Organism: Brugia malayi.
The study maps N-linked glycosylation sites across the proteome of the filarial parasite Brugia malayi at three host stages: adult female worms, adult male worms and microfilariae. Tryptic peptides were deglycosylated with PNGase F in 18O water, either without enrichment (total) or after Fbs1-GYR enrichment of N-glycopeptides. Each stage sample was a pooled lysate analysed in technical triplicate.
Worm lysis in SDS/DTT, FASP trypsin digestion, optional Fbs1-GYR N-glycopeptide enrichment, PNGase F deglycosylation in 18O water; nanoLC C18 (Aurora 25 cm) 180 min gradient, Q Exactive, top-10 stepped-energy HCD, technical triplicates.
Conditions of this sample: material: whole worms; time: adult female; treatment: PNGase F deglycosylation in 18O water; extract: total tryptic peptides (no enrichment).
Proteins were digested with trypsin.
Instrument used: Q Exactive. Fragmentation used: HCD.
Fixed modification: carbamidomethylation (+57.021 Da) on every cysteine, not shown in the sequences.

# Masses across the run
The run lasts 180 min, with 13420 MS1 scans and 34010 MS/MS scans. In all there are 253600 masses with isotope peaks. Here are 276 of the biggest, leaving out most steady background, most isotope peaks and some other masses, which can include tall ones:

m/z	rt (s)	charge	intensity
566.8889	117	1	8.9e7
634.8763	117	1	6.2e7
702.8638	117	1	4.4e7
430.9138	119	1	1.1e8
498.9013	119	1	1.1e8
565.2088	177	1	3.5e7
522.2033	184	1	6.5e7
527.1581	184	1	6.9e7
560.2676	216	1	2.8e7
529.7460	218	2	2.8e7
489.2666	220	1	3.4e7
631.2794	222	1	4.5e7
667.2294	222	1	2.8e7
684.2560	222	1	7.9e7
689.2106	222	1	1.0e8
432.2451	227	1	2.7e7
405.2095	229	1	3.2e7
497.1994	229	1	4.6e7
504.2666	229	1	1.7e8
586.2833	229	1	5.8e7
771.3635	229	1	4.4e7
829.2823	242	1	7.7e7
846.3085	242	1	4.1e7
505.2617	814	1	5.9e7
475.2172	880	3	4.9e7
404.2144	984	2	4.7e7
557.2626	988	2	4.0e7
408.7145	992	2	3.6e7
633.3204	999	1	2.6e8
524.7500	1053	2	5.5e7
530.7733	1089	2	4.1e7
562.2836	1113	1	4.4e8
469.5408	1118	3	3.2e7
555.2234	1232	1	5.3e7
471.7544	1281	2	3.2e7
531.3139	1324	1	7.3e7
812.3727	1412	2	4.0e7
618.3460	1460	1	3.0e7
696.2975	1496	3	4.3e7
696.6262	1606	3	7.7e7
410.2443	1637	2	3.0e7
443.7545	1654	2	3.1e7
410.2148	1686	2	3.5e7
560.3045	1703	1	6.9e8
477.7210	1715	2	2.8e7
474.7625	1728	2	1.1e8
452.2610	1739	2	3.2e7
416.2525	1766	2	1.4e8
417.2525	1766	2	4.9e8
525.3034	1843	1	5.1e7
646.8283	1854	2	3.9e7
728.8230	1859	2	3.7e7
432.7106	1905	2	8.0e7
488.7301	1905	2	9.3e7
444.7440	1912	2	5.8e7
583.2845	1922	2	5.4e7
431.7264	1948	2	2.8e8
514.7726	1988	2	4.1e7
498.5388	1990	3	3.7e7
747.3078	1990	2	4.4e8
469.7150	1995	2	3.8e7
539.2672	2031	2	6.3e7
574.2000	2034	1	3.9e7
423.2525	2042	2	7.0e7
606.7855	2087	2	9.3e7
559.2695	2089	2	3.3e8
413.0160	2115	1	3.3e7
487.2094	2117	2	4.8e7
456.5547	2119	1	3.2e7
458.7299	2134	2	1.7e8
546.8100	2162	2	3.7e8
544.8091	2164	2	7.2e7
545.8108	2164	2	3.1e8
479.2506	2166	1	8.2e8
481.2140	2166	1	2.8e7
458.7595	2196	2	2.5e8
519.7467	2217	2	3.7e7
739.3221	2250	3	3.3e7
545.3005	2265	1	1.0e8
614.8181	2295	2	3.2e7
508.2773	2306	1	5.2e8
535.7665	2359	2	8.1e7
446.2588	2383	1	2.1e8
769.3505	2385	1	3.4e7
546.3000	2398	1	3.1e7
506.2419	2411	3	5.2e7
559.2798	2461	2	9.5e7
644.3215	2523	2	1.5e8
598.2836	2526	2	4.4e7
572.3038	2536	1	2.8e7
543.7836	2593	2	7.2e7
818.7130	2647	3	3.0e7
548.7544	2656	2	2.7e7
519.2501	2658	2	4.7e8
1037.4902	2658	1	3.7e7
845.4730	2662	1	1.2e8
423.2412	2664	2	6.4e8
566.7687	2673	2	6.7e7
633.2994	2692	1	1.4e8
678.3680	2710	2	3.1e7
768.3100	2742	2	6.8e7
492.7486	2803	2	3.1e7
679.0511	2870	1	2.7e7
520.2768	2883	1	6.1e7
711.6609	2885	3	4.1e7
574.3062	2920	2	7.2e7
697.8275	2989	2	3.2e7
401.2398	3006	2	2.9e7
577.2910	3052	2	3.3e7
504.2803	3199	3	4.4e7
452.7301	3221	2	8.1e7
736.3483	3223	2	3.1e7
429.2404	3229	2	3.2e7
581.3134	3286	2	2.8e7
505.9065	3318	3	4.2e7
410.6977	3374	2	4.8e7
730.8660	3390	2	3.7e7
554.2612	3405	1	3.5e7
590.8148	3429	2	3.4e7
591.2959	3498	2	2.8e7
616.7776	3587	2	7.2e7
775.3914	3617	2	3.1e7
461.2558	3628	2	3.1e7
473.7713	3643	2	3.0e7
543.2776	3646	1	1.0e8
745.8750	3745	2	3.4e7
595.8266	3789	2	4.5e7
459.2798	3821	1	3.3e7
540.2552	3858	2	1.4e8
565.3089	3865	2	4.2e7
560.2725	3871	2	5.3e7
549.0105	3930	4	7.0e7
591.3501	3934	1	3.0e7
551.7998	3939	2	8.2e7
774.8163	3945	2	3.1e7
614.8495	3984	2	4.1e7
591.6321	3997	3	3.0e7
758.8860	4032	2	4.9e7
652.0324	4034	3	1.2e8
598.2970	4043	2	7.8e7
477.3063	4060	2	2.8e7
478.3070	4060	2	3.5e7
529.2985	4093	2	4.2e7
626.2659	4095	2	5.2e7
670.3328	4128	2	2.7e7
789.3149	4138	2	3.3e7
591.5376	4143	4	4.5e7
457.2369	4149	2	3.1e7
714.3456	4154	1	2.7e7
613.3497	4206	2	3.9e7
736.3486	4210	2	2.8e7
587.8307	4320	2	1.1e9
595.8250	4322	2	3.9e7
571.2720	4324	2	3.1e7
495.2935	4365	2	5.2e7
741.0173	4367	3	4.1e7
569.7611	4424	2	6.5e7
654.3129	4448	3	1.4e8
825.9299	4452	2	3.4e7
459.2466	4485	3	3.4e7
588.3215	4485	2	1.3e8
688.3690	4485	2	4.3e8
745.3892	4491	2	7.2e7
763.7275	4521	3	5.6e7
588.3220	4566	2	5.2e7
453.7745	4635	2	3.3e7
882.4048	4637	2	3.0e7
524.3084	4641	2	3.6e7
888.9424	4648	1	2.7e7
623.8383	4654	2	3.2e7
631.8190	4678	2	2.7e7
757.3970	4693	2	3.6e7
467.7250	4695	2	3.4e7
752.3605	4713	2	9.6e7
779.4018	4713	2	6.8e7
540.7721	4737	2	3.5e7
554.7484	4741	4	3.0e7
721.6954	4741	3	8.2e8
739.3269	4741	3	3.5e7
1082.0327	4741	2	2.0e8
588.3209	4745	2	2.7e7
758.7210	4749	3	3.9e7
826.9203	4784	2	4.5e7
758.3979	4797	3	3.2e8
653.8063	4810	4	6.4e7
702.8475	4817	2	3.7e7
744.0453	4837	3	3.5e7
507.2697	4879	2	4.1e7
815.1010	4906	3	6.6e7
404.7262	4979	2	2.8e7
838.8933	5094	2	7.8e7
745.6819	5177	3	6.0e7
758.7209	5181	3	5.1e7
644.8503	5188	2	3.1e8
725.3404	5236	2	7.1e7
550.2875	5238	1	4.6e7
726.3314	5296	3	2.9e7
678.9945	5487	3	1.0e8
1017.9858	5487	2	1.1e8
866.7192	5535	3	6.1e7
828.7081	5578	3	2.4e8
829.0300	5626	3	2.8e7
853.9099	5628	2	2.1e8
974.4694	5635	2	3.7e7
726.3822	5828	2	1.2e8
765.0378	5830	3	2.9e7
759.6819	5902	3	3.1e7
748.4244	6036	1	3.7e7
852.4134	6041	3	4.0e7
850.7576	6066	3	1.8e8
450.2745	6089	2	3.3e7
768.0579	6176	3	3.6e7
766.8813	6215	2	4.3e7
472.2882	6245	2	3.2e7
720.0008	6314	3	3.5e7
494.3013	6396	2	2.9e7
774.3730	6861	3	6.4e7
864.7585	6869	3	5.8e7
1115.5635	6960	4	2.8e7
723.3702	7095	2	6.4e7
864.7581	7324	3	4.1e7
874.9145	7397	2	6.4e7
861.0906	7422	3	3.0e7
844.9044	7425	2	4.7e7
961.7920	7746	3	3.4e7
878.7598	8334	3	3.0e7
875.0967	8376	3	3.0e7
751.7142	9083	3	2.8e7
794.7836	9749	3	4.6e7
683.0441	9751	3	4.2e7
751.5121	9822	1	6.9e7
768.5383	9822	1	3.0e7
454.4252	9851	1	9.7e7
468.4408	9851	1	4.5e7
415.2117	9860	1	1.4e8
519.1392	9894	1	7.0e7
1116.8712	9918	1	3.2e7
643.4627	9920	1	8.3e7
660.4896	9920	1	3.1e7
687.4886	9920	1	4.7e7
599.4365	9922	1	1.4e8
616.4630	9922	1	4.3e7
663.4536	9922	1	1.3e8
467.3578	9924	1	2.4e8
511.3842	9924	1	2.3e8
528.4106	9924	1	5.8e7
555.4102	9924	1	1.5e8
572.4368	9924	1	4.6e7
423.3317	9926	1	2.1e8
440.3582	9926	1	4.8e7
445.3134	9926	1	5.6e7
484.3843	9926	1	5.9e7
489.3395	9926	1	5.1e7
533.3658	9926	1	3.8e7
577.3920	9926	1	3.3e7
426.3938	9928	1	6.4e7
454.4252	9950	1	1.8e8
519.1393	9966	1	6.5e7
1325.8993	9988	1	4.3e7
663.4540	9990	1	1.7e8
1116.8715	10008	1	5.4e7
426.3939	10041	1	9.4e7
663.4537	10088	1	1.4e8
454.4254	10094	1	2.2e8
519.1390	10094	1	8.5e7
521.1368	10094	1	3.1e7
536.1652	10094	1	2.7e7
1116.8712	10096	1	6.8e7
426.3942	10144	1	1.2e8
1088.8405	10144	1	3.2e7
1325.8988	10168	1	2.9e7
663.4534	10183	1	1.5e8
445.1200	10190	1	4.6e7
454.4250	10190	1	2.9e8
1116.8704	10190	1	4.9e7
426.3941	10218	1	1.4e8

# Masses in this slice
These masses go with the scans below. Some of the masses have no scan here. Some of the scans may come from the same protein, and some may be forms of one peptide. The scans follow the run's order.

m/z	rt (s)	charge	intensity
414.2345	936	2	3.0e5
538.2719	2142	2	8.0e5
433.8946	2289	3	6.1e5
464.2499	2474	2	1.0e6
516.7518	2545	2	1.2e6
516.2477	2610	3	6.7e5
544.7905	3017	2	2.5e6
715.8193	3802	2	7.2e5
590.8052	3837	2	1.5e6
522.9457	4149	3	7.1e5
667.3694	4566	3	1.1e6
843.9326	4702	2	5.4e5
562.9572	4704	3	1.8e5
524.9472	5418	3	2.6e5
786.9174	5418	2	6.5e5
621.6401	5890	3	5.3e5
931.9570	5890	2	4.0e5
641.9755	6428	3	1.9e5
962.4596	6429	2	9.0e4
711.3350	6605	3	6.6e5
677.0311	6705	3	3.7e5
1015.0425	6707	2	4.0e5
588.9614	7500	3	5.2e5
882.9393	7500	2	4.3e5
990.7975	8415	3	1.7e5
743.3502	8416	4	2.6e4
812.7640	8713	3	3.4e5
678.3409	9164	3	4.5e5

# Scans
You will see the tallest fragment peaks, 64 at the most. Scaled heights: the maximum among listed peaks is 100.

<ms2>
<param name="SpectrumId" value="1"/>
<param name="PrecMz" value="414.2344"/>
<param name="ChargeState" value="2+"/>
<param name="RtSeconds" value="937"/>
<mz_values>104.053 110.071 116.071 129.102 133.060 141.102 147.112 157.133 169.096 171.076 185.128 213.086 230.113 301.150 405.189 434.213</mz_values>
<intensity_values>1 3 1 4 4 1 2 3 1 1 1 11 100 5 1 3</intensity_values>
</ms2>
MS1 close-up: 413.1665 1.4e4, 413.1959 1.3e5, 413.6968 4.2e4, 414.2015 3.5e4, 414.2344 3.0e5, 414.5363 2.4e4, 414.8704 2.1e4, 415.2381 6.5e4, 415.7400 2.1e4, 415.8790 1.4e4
Proposed peptide: TQEKPPK
Match probability: 75%
Other candidates: nothing close
Annotation:
y(1)-H2O	129.10
y(1)	147.11
b(2)-NH3	213.09
b(2)	230.11

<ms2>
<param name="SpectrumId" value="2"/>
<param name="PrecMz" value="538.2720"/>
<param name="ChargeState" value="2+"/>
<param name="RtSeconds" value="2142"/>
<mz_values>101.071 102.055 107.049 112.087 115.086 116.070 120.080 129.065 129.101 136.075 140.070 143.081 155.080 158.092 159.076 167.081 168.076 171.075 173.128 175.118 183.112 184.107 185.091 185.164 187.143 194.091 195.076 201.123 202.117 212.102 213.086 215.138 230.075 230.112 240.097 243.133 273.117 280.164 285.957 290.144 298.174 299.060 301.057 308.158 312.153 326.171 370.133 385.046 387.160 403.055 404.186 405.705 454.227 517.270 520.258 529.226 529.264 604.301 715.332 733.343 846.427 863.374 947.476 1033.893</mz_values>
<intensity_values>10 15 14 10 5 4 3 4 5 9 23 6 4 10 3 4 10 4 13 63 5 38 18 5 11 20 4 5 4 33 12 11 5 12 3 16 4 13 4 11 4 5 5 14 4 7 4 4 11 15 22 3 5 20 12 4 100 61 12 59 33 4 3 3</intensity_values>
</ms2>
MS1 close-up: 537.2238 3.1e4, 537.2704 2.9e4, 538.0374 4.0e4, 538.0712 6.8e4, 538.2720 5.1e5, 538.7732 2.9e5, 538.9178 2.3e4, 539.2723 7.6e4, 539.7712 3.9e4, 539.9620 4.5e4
Proposed peptide: QTIESLNDR
Match probability: 99%
Other candidates: nothing close
Annotation:
a(1)	101.07
E immonium	102.06
R-NH3 immonium	112.09
y(1)-NH3	158.09
int. SL-CO	173.13
y(1)	175.12
int. SL-H2O	183.11
int. TI-CO	187.14
int. SL	201.12
a(2)	202.12
b(2)-H2O	212.10
b(2)-NH3	213.09
int. TI	215.14
int. ND	230.08
b(2)	230.11
int. IE	243.13
y(2)-NH3	273.12
y(2)	290.14
b(3)-NH3	326.17
y(3)-NH3	387.16
y(3)	404.19
b(4)-H2O	454.23
y(4)	517.27
prec-H2O^2	529.26
y(5)	604.30
y(6)-H2O	715.33
y(6)	733.34
y(7)	846.43
y(8)	947.48

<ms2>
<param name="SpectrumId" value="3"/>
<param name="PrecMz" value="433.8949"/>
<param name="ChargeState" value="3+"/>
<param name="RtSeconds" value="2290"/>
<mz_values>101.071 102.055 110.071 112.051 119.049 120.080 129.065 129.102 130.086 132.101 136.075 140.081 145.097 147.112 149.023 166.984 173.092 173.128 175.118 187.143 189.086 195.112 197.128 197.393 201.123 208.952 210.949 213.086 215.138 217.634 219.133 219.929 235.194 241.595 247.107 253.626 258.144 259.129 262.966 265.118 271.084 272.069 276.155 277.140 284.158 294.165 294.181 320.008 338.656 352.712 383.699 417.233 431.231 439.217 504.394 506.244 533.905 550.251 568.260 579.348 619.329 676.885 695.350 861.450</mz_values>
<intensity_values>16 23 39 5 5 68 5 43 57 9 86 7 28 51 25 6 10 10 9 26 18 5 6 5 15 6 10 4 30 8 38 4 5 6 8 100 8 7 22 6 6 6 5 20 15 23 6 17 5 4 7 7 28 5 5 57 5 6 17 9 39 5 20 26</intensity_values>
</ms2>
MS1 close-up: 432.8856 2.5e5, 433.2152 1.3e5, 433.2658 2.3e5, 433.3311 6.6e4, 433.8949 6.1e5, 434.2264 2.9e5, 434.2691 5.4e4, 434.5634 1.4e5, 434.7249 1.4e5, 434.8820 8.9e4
Proposed peptide: HRPDLIEYEK
Match probability: 99%
Other candidates: nothing close
Annotation:
E immonium	102.06
H immonium	110.07
y(1)-H2O	129.10
y(1)-NH3	130.09
Y immonium	136.08
y(1)	147.11
int. PD	213.09
b(4)^2	253.63
y(2)-H2O	258.14
y(2)-NH3	259.13
y(2)	276.16
b(2)-NH3	277.14
b(2)	294.17
b(7)^2	431.23
y(3)	439.22
b(4)	506.24
y(4)-H2O	550.25
y(4)	568.26
b(5)	619.33
b(7)	861.45

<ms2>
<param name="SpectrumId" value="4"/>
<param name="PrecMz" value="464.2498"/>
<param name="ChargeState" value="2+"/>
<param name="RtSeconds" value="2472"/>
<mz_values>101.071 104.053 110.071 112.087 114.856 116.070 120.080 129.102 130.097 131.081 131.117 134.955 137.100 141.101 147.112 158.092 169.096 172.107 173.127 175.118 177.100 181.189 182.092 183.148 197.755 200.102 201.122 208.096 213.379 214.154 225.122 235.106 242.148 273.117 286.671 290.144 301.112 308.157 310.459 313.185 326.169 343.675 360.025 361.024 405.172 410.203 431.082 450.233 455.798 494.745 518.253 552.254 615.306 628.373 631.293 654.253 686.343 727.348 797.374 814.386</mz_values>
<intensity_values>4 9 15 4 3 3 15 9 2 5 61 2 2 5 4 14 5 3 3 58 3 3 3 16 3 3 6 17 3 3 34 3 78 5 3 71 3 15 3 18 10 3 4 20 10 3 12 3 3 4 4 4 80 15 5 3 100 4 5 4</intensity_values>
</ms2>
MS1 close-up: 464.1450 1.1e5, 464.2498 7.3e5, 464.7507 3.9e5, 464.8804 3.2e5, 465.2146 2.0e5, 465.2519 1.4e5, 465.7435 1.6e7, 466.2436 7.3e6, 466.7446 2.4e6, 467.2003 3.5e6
Proposed peptide: LQAPLDDR
Match probability: 99%
Other candidates: nothing close
Annotation:
Q immonium	101.07
R-NH3 immonium	112.09
int. AP-CO	141.10
y(1)-NH3	158.09
int. AP	169.10
int. QA-CO	172.11
y(1)	175.12
int. QA	200.10
a(2)	214.15
b(2)-NH3	225.12
b(2)	242.15
y(2)-NH3	273.12
y(2)	290.14
y(5)^2	308.16
b(3)	313.19
int. PLD	326.17
y(6)^2	343.68
y(3)	405.17
y(4)	518.25
y(5)	615.31
y(6)	686.34
y(7)-NH3	797.37

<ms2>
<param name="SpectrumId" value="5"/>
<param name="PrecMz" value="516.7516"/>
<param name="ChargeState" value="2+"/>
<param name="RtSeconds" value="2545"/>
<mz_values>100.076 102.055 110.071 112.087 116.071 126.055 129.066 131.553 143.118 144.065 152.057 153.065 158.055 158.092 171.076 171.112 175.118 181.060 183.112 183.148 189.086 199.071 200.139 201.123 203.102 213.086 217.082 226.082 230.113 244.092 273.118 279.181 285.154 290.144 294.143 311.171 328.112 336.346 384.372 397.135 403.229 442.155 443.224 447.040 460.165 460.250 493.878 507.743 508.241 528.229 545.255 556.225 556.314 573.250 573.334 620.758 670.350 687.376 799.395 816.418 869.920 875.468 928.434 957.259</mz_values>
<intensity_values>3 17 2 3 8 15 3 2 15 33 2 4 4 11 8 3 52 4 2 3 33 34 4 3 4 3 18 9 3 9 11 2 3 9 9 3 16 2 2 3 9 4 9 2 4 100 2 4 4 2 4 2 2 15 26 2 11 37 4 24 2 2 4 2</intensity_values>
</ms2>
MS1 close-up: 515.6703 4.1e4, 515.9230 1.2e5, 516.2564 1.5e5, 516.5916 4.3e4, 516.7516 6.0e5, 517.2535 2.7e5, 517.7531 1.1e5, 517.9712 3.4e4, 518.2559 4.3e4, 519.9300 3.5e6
Proposed peptide: DTENIGLDR
Match probability: 99%
Other candidates: nothing close
Annotation:
E immonium	102.06
R-NH3 immonium	112.09
int. IG-CO	143.12
y(1)-NH3	158.09
int. IG	171.11
y(1)	175.12
a(2)	189.09
b(2)-H2O	199.07
b(2)	217.08
int. EN-H2O	226.08
int. EN	244.09
y(2)-NH3	273.12
int. NIG	285.15
y(2)	290.14
b(3)-H2O	328.11
y(3)	403.23
b(4)-H2O	442.16
y(4)-NH3	443.22
b(4)	460.17
y(4)	460.25
prec-H2O^2	507.74
prec-NH3^2	508.24
a(5)	545.26
b(5)-NH3	556.23
b(5)	573.25
y(5)	573.33
y(6)-NH3	670.35
y(6)	687.38
y(7)-NH3	799.40
y(7)	816.42

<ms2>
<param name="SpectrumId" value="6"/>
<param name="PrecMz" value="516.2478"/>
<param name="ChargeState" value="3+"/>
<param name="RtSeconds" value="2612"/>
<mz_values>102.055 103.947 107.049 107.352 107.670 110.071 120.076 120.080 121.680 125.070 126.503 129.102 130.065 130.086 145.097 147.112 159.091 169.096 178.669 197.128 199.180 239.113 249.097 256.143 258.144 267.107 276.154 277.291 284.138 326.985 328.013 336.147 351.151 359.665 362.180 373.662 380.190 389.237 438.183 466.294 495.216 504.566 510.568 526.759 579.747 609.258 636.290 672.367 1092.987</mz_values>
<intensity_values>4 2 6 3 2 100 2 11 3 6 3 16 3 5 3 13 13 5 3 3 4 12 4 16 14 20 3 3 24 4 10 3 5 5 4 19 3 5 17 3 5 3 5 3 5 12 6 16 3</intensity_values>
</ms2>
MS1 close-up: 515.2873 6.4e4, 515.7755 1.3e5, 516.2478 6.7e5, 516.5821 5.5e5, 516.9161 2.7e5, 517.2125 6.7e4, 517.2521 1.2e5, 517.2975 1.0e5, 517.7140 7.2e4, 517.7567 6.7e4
Proposed peptide: HEIDNHEPWIEK
Match probability: 99%
Other candidates: nothing close
Annotation:
E immonium	102.06
H immonium	110.07
y(1)-H2O	129.10
y(1)-NH3	130.09
y(1)	147.11
W immonium	159.09
a(2)	239.11
b(2)-H2O	249.10
int. PW-CO	256.14
y(2)-H2O	258.14
b(2)	267.11
y(2)	276.15
int. PW	284.14
b(3)-H2O	362.18
b(6)^2	373.66
b(3)	380.19
y(3)	389.24
b(7)^2	438.18
b(4)	495.22
prec-NH3^3	510.57
y(8)^2	526.76
b(9)^2	579.75
b(5)	609.26
b(10)^2	636.29
y(5)	672.37

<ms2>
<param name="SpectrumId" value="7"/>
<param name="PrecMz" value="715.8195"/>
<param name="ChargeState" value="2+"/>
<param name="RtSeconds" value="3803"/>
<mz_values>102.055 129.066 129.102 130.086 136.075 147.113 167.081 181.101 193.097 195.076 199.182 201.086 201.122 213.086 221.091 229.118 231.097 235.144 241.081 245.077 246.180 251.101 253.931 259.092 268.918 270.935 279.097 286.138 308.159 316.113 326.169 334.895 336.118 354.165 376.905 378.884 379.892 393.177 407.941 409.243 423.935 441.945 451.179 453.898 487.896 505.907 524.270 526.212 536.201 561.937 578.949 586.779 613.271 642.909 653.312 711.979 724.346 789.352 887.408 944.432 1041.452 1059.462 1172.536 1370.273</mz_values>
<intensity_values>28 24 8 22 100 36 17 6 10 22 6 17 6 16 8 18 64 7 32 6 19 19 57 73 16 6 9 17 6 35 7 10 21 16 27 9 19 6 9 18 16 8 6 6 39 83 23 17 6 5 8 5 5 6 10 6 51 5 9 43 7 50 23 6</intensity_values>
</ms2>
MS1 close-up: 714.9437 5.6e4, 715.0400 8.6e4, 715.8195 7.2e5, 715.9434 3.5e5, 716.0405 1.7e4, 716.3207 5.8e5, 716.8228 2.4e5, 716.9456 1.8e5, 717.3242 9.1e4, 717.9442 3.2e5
Proposed peptide: EEIDGYAEDYVK
Match probability: 99%
Other candidates: nothing close
Annotation:
a(1)	102.06
y(1)-H2O	129.10
y(1)-NH3	130.09
Y immonium	136.08
y(1)	147.11
int. GY-CO	193.10
int. AE	201.09
int. ID-CO	201.12
int. GY	221.09
int. ID	229.12
a(2)	231.10
b(2)-H2O	241.08
int. ED	245.08
y(2)	246.18
int. DY-CO	251.10
b(2)	259.09
int. DY	279.10
int. IDG	286.14
int. AED	316.11
int. DGY	336.12
b(3)-H2O	354.17
y(3)	409.24
y(4)	524.27
b(5)-H2O	526.21
y(10)^2	586.78
y(5)	653.31
y(6)	724.35
y(7)	887.41
y(8)	944.43
y(9)-H2O	1041.45
y(9)	1059.46
y(10)	1172.54

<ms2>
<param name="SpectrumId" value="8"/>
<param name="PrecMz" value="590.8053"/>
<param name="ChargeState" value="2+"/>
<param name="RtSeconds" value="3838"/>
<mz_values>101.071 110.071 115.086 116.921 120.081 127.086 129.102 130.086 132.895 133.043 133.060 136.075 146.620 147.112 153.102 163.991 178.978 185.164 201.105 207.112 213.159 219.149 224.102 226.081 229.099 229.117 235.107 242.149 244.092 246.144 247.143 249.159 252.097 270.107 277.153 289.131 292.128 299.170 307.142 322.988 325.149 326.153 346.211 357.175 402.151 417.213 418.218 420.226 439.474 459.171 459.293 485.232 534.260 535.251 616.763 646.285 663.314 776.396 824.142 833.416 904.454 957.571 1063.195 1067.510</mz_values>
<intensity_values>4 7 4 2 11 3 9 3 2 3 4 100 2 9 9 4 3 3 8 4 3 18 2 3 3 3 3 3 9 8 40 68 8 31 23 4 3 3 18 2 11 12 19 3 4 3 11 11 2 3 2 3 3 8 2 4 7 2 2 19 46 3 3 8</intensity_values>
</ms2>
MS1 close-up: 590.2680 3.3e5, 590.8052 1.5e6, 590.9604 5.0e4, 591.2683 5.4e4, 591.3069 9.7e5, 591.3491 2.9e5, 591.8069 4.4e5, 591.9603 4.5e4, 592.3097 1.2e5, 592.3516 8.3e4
Proposed peptide: LYAGLQDLCK
Match probability: 99%
Other candidates: nothing close
Annotation:
Q immonium	101.07
y(1)-H2O	129.10
y(1)-NH3	130.09
C(cam) immonium	133.04
Y immonium	136.08
y(1)	147.11
int. YA-CO	207.11
int. DL	229.12
int. YA	235.11
int. LQ	242.15
int. QD	244.09
a(2)	249.16
b(2)	277.15
y(2)-H2O	289.13
int. YAG	292.13
int. GLQ	299.17
y(2)	307.14
int. LQD	357.18
y(7)^2	417.21
y(3)	420.23
y(9)^2	534.26
y(4)	535.25
y(5)-NH3	646.29
y(5)	663.31
y(6)	776.40
y(7)	833.42
y(8)	904.45
y(9)	1067.51

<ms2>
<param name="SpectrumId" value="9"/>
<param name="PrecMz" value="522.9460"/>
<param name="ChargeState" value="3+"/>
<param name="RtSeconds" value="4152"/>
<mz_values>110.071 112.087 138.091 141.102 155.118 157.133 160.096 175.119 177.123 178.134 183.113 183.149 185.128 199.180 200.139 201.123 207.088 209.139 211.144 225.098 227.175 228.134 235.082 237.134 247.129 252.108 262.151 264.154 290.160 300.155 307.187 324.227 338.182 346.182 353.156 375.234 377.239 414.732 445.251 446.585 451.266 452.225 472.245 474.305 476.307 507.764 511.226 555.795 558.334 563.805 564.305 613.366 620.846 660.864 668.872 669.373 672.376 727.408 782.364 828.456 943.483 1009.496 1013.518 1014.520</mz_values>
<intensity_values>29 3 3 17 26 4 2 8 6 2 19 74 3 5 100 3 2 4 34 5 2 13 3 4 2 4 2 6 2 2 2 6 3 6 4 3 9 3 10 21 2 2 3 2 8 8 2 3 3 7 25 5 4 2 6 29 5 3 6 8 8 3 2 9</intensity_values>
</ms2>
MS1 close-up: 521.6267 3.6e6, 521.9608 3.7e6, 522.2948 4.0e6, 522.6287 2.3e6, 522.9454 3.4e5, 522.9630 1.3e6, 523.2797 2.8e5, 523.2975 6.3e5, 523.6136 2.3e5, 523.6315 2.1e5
Proposed peptide: HSLLESDINIVGNR
Match probability: 90%
Other candidates: nothing close
Annotation:
H immonium	110.07
R-NH3 immonium	112.09
y(1)	175.12
b(2)-H2O	207.09
b(2)	225.10
b(3)	338.18
y(3)	346.18
y(4)	445.25
b(4)	451.27
y(5)	558.33
y(6)	672.38
b(7)	782.36
b(9)	1009.50

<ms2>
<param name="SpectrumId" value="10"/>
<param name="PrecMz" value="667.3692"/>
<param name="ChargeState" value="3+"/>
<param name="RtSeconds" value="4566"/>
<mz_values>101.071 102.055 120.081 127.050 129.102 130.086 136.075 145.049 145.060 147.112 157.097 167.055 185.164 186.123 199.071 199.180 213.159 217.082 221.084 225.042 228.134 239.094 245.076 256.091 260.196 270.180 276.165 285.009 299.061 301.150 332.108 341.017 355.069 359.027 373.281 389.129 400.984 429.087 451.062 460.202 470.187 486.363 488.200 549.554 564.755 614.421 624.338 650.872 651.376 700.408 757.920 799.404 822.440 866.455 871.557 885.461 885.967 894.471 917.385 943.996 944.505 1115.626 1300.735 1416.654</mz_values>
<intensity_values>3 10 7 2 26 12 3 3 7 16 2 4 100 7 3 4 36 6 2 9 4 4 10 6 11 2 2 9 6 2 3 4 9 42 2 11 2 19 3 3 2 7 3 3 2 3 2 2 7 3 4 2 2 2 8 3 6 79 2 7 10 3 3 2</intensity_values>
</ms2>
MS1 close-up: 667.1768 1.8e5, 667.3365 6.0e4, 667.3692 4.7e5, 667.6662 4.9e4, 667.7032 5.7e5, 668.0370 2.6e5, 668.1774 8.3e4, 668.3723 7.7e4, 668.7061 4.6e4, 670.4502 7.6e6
Proposed peptide: LVGSEDVGKDEGTVQLLIK
Match probability: 99%
Other candidates: nothing close
Annotation:
Q immonium	101.07
E immonium	102.06
int. GS-H2O	127.05
y(1)-H2O	129.10
y(1)-NH3	130.09
int. GS	145.06
y(1)	147.11
int. VG	157.10
a(2)	185.16
int. GK	186.12
int. SE-H2O	199.07
b(2)	213.16
int. SE	217.08
int. VQ	228.13
int. ED	245.08
y(2)	260.20
b(3)	270.18
int. GKD	301.15
int. SED	332.11
y(3)	373.28
int. GSED	389.13
y(4)	486.36
y(5)	614.42
y(12)^2	650.87
y(13)^2	700.41
y(14)^2	757.92
y(15)^2	822.44
y(8)	871.56
b(9)	885.46
y(17)^2	894.47
y(18)^2	944.00
y(18)^2 isotope	944.51
y(10)	1115.63
y(12)	1300.74

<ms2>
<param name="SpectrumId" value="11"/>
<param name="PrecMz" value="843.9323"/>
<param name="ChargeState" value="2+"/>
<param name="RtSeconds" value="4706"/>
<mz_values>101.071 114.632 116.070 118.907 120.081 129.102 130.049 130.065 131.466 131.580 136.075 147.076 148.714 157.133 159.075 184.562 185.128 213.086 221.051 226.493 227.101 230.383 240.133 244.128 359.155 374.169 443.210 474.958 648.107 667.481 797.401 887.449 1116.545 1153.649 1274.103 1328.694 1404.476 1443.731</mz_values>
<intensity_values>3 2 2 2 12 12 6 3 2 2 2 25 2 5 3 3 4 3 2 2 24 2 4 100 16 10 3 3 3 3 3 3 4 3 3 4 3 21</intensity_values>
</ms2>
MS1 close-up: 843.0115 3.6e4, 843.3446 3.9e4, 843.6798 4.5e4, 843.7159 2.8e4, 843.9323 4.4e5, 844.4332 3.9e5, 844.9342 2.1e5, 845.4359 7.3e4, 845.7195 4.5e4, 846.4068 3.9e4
Proposed peptide: LAEEKPEFLGTIDPQ
Match probability: 99%
Other candidates: nothing close
Annotation:
Q immonium	101.07
F immonium	120.08
y(1)-NH3	130.05
y(1)	147.08
a(2)	157.13
int. GT	159.08
b(2)	185.13
int. DP	213.09
y(2)-NH3	227.10
y(2)	244.13
y(3)	359.16
int. PEF	374.17
b(4)	443.21
b(7)	797.40
y(10)	1116.55
b(12)	1328.69
b(13)	1443.73

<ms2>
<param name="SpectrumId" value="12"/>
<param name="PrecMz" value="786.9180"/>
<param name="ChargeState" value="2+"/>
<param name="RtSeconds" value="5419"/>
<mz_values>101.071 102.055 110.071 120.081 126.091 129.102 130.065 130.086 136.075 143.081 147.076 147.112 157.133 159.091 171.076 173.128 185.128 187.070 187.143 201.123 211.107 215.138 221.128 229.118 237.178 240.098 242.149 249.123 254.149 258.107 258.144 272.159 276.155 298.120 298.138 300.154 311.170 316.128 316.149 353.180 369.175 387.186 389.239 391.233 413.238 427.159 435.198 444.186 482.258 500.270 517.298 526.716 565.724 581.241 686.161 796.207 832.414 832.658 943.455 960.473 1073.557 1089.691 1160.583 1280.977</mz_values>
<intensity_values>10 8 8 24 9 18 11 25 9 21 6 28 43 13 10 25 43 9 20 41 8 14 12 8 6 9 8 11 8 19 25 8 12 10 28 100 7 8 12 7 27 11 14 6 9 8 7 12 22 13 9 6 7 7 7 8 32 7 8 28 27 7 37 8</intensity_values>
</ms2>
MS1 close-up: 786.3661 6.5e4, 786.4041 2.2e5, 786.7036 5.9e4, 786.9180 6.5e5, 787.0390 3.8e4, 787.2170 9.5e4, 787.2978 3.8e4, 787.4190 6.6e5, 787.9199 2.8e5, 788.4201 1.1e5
Proposed peptide: IADLSIQWEQLEK
Match probability: 99%
Other candidates: nothing close
Annotation:
Q immonium	101.07
E immonium	102.06
y(1)-H2O	129.10
y(1)-NH3	130.09
y(1)	147.11
a(2)	157.13
W immonium	159.09
int. LS-CO	173.13
b(2)	185.13
int. AD	187.07
int. LS	201.12
int. DL	229.12
int. EQ-H2O	240.10
int. IQ	242.15
int. EQ	258.11
y(2)-H2O	258.14
a(3)	272.16
y(2)	276.16
int. WE-H2O	298.12
int. DLS-H2O	298.14
b(3)	300.15
int. WE	316.13
int. DLS	316.15
int. ADLS	387.19
y(3)	389.24
b(4)	413.24
int. QWE	444.19
b(5)-H2O	482.26
b(5)	500.27
y(4)	517.30
y(6)	832.41
y(7)-NH3	943.46
y(7)	960.47
y(8)	1073.56
y(9)	1160.58

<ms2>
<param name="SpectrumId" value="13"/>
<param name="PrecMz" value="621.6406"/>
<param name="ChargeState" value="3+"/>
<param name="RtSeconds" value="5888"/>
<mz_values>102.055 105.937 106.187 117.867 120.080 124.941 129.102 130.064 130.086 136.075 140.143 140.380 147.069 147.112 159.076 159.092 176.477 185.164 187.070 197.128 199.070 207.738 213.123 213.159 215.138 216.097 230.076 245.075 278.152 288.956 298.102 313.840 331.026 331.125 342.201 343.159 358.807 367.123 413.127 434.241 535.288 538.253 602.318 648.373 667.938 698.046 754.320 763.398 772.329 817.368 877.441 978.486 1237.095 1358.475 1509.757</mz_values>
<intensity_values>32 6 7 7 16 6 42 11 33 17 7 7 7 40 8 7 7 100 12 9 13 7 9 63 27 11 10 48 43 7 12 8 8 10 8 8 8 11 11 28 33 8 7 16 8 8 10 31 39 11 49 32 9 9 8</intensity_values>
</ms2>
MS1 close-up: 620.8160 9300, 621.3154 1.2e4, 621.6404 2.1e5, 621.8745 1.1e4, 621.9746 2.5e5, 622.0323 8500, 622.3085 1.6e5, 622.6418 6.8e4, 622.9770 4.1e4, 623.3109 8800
Proposed peptide: VLEDADELTNDLTGVMK
Match probability: 99%
Other candidates: nothing close
Annotation:
E immonium	102.06
y(1)-H2O	129.10
y(1)-NH3	130.09
y(1)	147.11
int. TG	159.08
a(2)	185.16
int. DA	187.07
int. LT-H2O	197.13
b(2)	213.16
int. LT	215.14
int. TN	216.10
int. ND	230.08
int. ED	245.08
y(2)	278.15
int. TND	331.13
b(3)	342.20
int. NDL	343.16
y(4)	434.24
y(5)	535.29
y(6)	648.37
b(7)-H2O	754.32
y(7)	763.40
b(7)	772.33
y(15)-NH3^2	817.37
y(8)	877.44
y(9)	978.49

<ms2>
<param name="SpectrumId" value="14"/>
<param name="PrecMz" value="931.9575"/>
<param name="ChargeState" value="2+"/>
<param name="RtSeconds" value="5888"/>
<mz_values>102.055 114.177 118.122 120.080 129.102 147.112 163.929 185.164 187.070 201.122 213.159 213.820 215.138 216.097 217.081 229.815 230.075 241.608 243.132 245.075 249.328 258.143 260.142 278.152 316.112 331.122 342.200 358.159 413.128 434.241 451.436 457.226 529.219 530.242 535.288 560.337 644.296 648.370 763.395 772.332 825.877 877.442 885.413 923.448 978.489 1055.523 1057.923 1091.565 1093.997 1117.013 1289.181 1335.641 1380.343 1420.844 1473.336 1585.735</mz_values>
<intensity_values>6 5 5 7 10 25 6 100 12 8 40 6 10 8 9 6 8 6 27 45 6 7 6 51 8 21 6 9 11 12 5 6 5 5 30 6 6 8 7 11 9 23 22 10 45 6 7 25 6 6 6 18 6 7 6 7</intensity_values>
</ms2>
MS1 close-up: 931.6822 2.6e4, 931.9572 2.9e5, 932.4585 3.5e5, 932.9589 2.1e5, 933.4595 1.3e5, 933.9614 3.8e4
The same neutral mass as scan 13, at another charge and at about the same time. Shared peaks include scan 13's y(1), y(2), y(4), y(5), y(6), y(7), y(8) and y(9).
Proposed peptide: VLEDADELTNDLTGVMK
Match probability: 99%
Other candidates: nothing close
Annotation:
E immonium	102.06
y(1)-H2O	129.10
y(1)	147.11
a(2)	185.16
int. DA	187.07
b(2)	213.16
int. LT	215.14
int. TN	216.10
int. ED-CO	217.08
int. ND	230.08
int. LE	243.13
int. ED	245.08
int. TGV	258.14
y(2)-H2O	260.14
y(2)	278.15
int. EDA	316.11
int. TND	331.12
b(3)	342.20
int. LED	358.16
y(4)	434.24
b(4)	457.23
y(5)	535.29
y(6)	648.37
y(7)	763.40
b(7)	772.33
y(15)^2	825.88
y(8)	877.44
b(8)	885.41
prec-NH3^2	923.45
y(9)	978.49
y(10)	1091.57
y(12)	1335.64
b(15)	1585.74

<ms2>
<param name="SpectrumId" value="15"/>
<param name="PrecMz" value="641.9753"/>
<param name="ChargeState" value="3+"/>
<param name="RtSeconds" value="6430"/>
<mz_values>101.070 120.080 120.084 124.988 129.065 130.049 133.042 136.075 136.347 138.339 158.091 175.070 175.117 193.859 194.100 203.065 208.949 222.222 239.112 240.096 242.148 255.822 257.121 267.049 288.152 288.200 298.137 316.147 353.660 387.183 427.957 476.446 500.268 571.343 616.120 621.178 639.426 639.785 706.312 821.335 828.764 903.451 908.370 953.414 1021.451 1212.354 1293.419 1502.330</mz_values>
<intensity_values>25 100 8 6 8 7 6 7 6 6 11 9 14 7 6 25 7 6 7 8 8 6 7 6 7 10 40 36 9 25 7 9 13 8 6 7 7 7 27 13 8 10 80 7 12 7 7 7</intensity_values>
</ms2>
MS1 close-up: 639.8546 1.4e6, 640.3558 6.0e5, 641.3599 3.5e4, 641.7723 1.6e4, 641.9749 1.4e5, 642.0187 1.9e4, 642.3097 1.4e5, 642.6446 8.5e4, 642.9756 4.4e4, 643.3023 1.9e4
Proposed peptide: DSLALQQFLSDCEELR
Match probability: 99%
Other candidates: nothing close
Annotation:
Q immonium	101.07
F immonium	120.08
C(cam) immonium	133.04
y(1)-NH3	158.09
a(2)	175.07
y(1)	175.12
b(2)	203.07
int. LQ	242.15
int. QQ	257.12
a(3)	288.15
y(2)	288.20
b(3)-H2O	298.14
b(3)	316.15
y(5)^2	353.66
b(4)	387.18
b(5)	500.27
y(10)-H2O^2	639.79
y(5)	706.31
y(6)	821.34
b(8)	903.45
y(7)	908.37
y(8)	1021.45

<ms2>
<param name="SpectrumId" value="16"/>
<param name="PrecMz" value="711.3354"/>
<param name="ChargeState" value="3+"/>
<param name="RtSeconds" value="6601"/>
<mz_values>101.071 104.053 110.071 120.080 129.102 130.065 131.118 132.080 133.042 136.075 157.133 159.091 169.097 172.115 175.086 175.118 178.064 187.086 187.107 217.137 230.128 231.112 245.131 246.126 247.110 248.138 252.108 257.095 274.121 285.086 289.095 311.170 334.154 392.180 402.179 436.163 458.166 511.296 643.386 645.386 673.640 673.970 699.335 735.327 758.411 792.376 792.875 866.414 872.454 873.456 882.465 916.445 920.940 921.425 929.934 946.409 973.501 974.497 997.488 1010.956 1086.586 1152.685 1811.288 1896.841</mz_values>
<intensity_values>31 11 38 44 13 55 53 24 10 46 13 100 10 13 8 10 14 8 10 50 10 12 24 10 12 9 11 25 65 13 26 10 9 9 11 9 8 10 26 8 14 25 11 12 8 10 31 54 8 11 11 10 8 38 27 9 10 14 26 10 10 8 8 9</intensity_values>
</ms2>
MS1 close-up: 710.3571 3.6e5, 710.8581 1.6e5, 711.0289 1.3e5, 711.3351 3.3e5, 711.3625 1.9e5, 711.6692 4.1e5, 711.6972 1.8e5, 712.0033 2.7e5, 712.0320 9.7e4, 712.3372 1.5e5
Proposed peptide: LCQFWWDVDELEHNLK
Match probability: 99%
Other candidates: nothing close
Annotation:
Q immonium	101.07
H immonium	110.07
F immonium	120.08
y(1)-H2O	129.10
C(cam) immonium	133.04
W immonium	159.09
a(2)	246.13
b(2)	274.12
b(3)	402.18
int. CQF	436.16
y(4)	511.30
y(15)^3	673.64
y(15)^3 isotope	673.97
y(11)^2	699.34
b(5)	735.33
y(12)^2	792.38
y(7)	882.47
y(14)-H2O^2	920.94
y(14)^2	929.93
y(8)	997.49

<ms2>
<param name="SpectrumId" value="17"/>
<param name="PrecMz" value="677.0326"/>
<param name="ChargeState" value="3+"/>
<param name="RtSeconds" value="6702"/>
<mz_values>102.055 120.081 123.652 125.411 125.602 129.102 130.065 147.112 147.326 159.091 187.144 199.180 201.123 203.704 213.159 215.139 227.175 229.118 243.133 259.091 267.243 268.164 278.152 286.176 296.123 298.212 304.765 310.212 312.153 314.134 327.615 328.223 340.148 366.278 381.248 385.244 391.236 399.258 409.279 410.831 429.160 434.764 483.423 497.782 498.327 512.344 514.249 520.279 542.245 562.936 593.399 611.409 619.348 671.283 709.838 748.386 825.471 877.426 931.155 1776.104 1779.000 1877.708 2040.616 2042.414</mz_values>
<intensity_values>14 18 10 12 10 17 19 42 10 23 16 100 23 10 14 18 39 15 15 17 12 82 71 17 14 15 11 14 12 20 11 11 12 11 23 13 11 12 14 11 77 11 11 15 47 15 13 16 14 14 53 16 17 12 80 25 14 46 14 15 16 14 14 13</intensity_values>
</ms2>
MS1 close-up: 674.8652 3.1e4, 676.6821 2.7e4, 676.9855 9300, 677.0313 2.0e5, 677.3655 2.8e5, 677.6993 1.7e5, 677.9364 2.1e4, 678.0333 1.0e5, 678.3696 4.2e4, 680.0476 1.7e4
Proposed peptide: LLATLVPTDDLEEVEIMK
Match probability: 99%
Other candidates: nothing close
Annotation:
E immonium	102.06
y(1)-H2O	129.10
y(1)	147.11
int. TL-CO	187.14
a(2)	199.18
int. DL-CO	201.12
int. LV	213.16
int. TL	215.14
b(2)	227.18
int. DL	229.12
int. LE	243.13
int. EE	259.09
int. LAT-H2O	268.16
y(2)	278.15
int. LAT	286.18
int. PTD-H2O	296.12
b(3)	298.21
int. LVP	310.21
int. PTD	314.13
b(4)-H2O	381.25
int. ATLV	385.24
y(3)	391.24
b(4)	399.26
int. PTDD	429.16
b(5)	512.34
y(4)	520.28
int. PTDDL	542.25
b(6)-H2O	593.40
b(6)	611.41
y(5)	619.35
int. PTDDLE	671.28
y(12)^2	709.84
y(6)	748.39
y(7)	877.43

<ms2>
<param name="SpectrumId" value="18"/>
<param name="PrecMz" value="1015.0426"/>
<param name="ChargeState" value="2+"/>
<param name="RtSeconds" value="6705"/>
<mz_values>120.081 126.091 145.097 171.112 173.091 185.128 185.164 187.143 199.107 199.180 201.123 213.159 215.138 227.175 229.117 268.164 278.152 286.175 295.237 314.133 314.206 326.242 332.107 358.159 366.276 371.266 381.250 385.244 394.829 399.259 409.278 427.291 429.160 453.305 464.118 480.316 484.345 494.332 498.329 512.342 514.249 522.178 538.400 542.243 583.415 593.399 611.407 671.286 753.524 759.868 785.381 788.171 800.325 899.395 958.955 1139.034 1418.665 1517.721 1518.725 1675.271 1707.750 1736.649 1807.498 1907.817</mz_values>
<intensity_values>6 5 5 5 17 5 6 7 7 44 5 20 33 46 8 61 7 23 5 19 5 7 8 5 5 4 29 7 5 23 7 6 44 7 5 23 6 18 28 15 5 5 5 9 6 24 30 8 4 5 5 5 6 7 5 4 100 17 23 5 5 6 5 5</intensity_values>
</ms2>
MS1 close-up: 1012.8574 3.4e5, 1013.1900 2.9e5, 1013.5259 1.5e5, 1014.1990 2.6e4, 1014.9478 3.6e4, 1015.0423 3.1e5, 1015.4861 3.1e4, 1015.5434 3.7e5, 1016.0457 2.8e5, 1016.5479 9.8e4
The same neutral mass as scan 17, at another charge and at about the same time. The peaks in common include that scan's b(2), b(4), b(5), b(6) and y(2).
Proposed peptide: LLATLVPTDDLEEVEIMK
Match probability: 90%
Other candidates: nothing close
Annotation:
a(2)	199.18
b(2)	227.18
int. LAT-H2O	268.16
y(2)	278.15
int. LAT	286.18
int. PTD	314.13
int. TLV	314.21
int. TDD	332.11
int. DLE	358.16
a(4)	371.27
b(4)-H2O	381.25
int. ATLV	385.24
b(4)	399.26
int. PTDD	429.16
a(5)	484.35
b(5)-H2O	494.33
b(5)	512.34
int. PTDDL	542.24
a(6)	583.42
b(6)-H2O	593.40
b(6)	611.41
int. PTDDLE	671.29
y(12)	1418.67
y(13)	1517.72
y(13) isotope	1518.73

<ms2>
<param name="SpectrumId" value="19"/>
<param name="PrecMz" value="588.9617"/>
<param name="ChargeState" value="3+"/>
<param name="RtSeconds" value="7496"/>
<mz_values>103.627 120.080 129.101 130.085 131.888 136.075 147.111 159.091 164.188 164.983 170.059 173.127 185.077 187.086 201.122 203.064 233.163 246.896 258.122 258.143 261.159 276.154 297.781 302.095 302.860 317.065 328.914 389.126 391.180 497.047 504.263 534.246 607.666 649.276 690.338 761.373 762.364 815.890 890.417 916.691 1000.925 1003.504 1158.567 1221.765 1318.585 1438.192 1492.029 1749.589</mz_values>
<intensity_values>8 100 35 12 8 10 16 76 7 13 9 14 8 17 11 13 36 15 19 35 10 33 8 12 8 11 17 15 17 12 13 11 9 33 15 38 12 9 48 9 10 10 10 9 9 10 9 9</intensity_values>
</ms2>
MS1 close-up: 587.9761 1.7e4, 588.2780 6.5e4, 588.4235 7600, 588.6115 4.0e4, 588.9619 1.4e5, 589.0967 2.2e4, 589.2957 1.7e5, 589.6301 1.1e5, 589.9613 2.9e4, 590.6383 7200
Proposed peptide: LFSDADIIEAWIDEK
Match probability: 99%
Other candidates: nothing close
Annotation:
F immonium	120.08
y(1)-H2O	129.10
y(1)-NH3	130.09
y(1)	147.11
W immonium	159.09
y(3)-H2O^2	187.09
int. SD	203.06
a(2)	233.16
int. AW	258.12
y(2)-H2O	258.14
b(2)	261.16
y(2)	276.15
int. DAD	302.10
int. SDAD	389.13
y(3)	391.18
y(4)	504.26
b(5)	534.25
b(6)	649.28
y(5)	690.34
y(6)	761.37
b(7)	762.36
y(7)	890.42
y(8)	1003.50

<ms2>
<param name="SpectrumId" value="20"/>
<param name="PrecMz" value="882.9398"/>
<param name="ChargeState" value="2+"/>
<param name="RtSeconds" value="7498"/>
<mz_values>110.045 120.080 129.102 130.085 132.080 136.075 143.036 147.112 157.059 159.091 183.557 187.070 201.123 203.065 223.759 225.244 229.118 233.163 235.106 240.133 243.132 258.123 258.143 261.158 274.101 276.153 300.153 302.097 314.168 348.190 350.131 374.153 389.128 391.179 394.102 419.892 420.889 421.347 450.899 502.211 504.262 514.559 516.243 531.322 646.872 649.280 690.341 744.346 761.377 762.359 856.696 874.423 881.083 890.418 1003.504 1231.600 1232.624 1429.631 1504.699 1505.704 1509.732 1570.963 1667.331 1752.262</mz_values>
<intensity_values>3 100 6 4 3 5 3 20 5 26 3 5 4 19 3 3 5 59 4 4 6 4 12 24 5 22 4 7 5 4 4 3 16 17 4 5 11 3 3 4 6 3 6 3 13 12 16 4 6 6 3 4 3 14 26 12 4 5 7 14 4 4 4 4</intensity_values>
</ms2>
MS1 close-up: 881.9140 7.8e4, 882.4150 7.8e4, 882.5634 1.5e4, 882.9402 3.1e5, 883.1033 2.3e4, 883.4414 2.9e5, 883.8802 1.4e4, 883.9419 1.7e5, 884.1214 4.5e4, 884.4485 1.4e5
Same neutral mass as scan 19, at another charge and at about the same time. Recurring here: that scan's y(1), y(2), y(3), y(4), y(5), y(6), y(7) and y(8).
Proposed peptide: LFSDADIIEAWIDEK
Match probability: 99%
Other candidates: nothing close
Annotation:
F immonium	120.08
y(1)-H2O	129.10
y(1)-NH3	130.09
y(1)	147.11
W immonium	159.09
int. DA	187.07
int. DI-CO	201.12
int. SD	203.07
int. DI	229.12
a(2)	233.16
int. FS	235.11
int. IE	243.13
int. AW	258.12
y(2)-H2O	258.14
b(2)	261.16
int. SDA	274.10
y(2)	276.15
int. ADI	300.15
int. DAD	302.10
int. IEA	314.17
b(3)	348.19
int. FSD	350.13
y(3)-NH3	374.15
int. SDAD	389.13
y(3)	391.18
y(4)	504.26
b(5)-H2O	516.24
b(6)	649.28
y(5)	690.34
b(7)-H2O	744.35
y(6)	761.38
b(7)	762.36
prec-NH3^2	874.42
y(7)	890.42
y(8)	1003.50
y(10)	1231.60
y(13)	1504.70

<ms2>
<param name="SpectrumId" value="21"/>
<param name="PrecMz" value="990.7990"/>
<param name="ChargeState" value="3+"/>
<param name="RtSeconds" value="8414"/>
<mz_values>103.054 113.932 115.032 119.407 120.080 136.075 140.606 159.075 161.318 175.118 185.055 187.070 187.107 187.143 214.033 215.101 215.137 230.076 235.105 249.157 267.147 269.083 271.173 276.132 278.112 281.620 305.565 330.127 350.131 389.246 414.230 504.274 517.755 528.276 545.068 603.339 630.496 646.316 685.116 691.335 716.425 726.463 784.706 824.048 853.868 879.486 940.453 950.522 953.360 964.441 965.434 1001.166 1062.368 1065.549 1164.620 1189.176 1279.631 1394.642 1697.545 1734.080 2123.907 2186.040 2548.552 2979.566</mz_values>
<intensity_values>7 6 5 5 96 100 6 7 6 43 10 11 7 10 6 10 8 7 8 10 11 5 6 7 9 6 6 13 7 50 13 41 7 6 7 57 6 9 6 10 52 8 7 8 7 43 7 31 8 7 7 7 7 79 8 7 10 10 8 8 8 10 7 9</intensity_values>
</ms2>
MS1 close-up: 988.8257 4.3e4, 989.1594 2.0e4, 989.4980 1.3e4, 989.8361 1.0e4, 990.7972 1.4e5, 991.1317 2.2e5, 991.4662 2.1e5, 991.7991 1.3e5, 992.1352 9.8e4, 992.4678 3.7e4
Proposed peptide: LSGGVNYYQFFNDADDVDAYLVDTLR
Match probability: 99%
Other candidates: nothing close
Annotation:
F immonium	120.08
Y immonium	136.08
int. DA-CO	159.08
y(1)	175.12
int. DA	187.07
int. DV-CO	187.11
int. TL-CO	187.14
int. DV	215.10
int. TL	215.14
int. ND	230.08
int. AY	235.11
y(2)-NH3	271.17
int. QF	276.13
int. NY	278.11
int. DDV	330.13
int. DAY	350.13
y(3)	389.25
b(5)	414.23
y(4)	504.27
b(6)	528.28
y(5)	603.34
b(7)	691.34
y(6)	716.43
y(7)	879.49
y(8)	950.52
b(9)-H2O	964.44
b(9)-NH3	965.43
y(9)	1065.55
y(10)	1164.62
y(11)	1279.63

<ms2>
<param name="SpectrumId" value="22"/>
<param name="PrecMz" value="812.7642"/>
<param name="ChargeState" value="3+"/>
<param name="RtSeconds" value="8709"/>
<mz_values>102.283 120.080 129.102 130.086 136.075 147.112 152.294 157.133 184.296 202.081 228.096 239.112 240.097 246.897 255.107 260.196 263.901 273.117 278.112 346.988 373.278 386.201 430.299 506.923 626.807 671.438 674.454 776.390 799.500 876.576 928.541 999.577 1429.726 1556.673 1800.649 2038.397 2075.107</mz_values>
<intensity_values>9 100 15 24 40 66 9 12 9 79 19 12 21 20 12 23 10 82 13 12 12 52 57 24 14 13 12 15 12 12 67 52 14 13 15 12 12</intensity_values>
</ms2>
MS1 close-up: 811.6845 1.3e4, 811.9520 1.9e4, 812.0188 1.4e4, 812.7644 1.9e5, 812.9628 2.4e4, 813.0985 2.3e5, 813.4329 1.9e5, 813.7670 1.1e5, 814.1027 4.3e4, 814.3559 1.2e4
Proposed peptide: SNALYNLSNAFEIAEQQLGLIK
Match probability: 99%
Other candidates: nothing close
Annotation:
F immonium	120.08
y(1)-H2O	129.10
y(1)-NH3	130.09
Y immonium	136.08
y(1)	147.11
b(2)	202.08
b(3)-H2O	255.11
y(2)	260.20
b(3)	273.12
int. YN	278.11
y(3)	373.28
b(4)	386.20
y(4)	430.30
y(6)	671.44
b(7)	776.39
y(7)	799.50
y(8)	928.54
y(9)	999.58

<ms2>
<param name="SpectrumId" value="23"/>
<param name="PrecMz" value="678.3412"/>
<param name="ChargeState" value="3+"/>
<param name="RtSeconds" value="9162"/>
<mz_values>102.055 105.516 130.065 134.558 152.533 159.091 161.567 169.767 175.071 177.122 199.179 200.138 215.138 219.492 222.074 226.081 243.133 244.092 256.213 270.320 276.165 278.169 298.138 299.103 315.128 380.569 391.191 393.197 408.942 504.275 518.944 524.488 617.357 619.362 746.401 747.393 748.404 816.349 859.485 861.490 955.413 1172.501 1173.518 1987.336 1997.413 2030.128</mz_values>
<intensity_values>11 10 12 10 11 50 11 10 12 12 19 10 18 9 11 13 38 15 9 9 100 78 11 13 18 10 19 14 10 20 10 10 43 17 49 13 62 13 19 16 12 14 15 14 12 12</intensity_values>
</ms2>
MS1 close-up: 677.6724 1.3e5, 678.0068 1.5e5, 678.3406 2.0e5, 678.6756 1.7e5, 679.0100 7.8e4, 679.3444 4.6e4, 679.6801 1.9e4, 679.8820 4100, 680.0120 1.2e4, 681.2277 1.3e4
Proposed peptide: DSLNEAWENLLELIDTR picked at isotope +2
Match probability: 90%
Other candidates: nothing close
Annotation:
E immonium	102.06
W immonium	159.09
a(2)	175.07
y(2)	276.17
b(3)-H2O	298.14
int. NEA	315.13
y(3)	391.19
y(4)	504.28
y(5)	617.36
y(6)	746.40
b(7)	816.35
y(7)	859.49

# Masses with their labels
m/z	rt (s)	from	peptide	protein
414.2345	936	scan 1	TQEKPPK (uncertain)	Bma-unc-70, if the peptide is right
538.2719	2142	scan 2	QTIESLNDR	Bma-unc-70
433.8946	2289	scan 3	HRPDLIEYEK	Bma-unc-70
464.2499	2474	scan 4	LQAPLDDR	Bma-unc-70
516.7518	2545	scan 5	DTENIGLDR	Bma-unc-70
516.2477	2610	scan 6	HEIDNHEPWIEK	Bma-unc-70
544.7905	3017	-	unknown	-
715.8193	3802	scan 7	EEIDGYAEDYVK	Bma-unc-70
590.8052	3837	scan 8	LYAGLQDLCK	Bma-unc-70
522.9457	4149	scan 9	HSLLESDINIVGNR	Bma-unc-70
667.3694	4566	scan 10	LVGSEDVGKDEGTVQLLIK	Bma-unc-70
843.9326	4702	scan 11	LAEEKPEFLGTIDPQ	Bma-unc-70
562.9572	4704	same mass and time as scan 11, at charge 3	LAEEKPEFLGTIDPQ	Bma-unc-70
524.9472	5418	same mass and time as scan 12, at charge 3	IADLSIQWEQLEK	Bma-unc-70
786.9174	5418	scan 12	IADLSIQWEQLEK	Bma-unc-70
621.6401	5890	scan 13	VLEDADELTNDLTGVMK	Bma-unc-70
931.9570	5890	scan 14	VLEDADELTNDLTGVMK	Bma-unc-70
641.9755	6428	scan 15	DSLALQQFLSDCEELR	Bma-unc-70
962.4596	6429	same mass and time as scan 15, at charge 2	DSLALQQFLSDCEELR	Bma-unc-70
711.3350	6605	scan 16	LCQFWWDVDELEHNLK	Bma-unc-70
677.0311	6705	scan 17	LLATLVPTDDLEEVEIMK	Bma-unc-70
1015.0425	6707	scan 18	LLATLVPTDDLEEVEIMK	Bma-unc-70
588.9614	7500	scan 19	LFSDADIIEAWIDEK	Bma-unc-70
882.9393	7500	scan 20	LFSDADIIEAWIDEK	Bma-unc-70
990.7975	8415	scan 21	LSGGVNYYQFFNDADDVDAYLVDTLR	Bma-unc-70
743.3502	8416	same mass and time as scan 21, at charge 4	LSGGVNYYQFFNDADDVDAYLVDTLR	Bma-unc-70
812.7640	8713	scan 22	SNALYNLSNAFEIAEQQLGLIK	Bma-unc-70
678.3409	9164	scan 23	DSLNEAWENLLELIDTR picked at isotope +2	Bma-unc-70

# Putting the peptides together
- Scans 2, 3, 4, 5, 6, 7, 8, 9, 10, 11, 12, 13, 14, 15, 16, 17, 18, 19, 20, 21, 22 and 23: 19 peptides of Spectrin beta chain (Bma-unc-70, A0A1I9G2K0). These scans cover residues 265-274, 278-299, 370-378, 620-633, 694-709, 794-838, 908-922, 925-942, 1031-1047, 1163-1174, 1327-1342, 1394-1421, 1544-1551, 1606-1617, 1752-1761, 1819-1827 and 1854-1870 of its 2416 residues. Scan 1 may belong here too.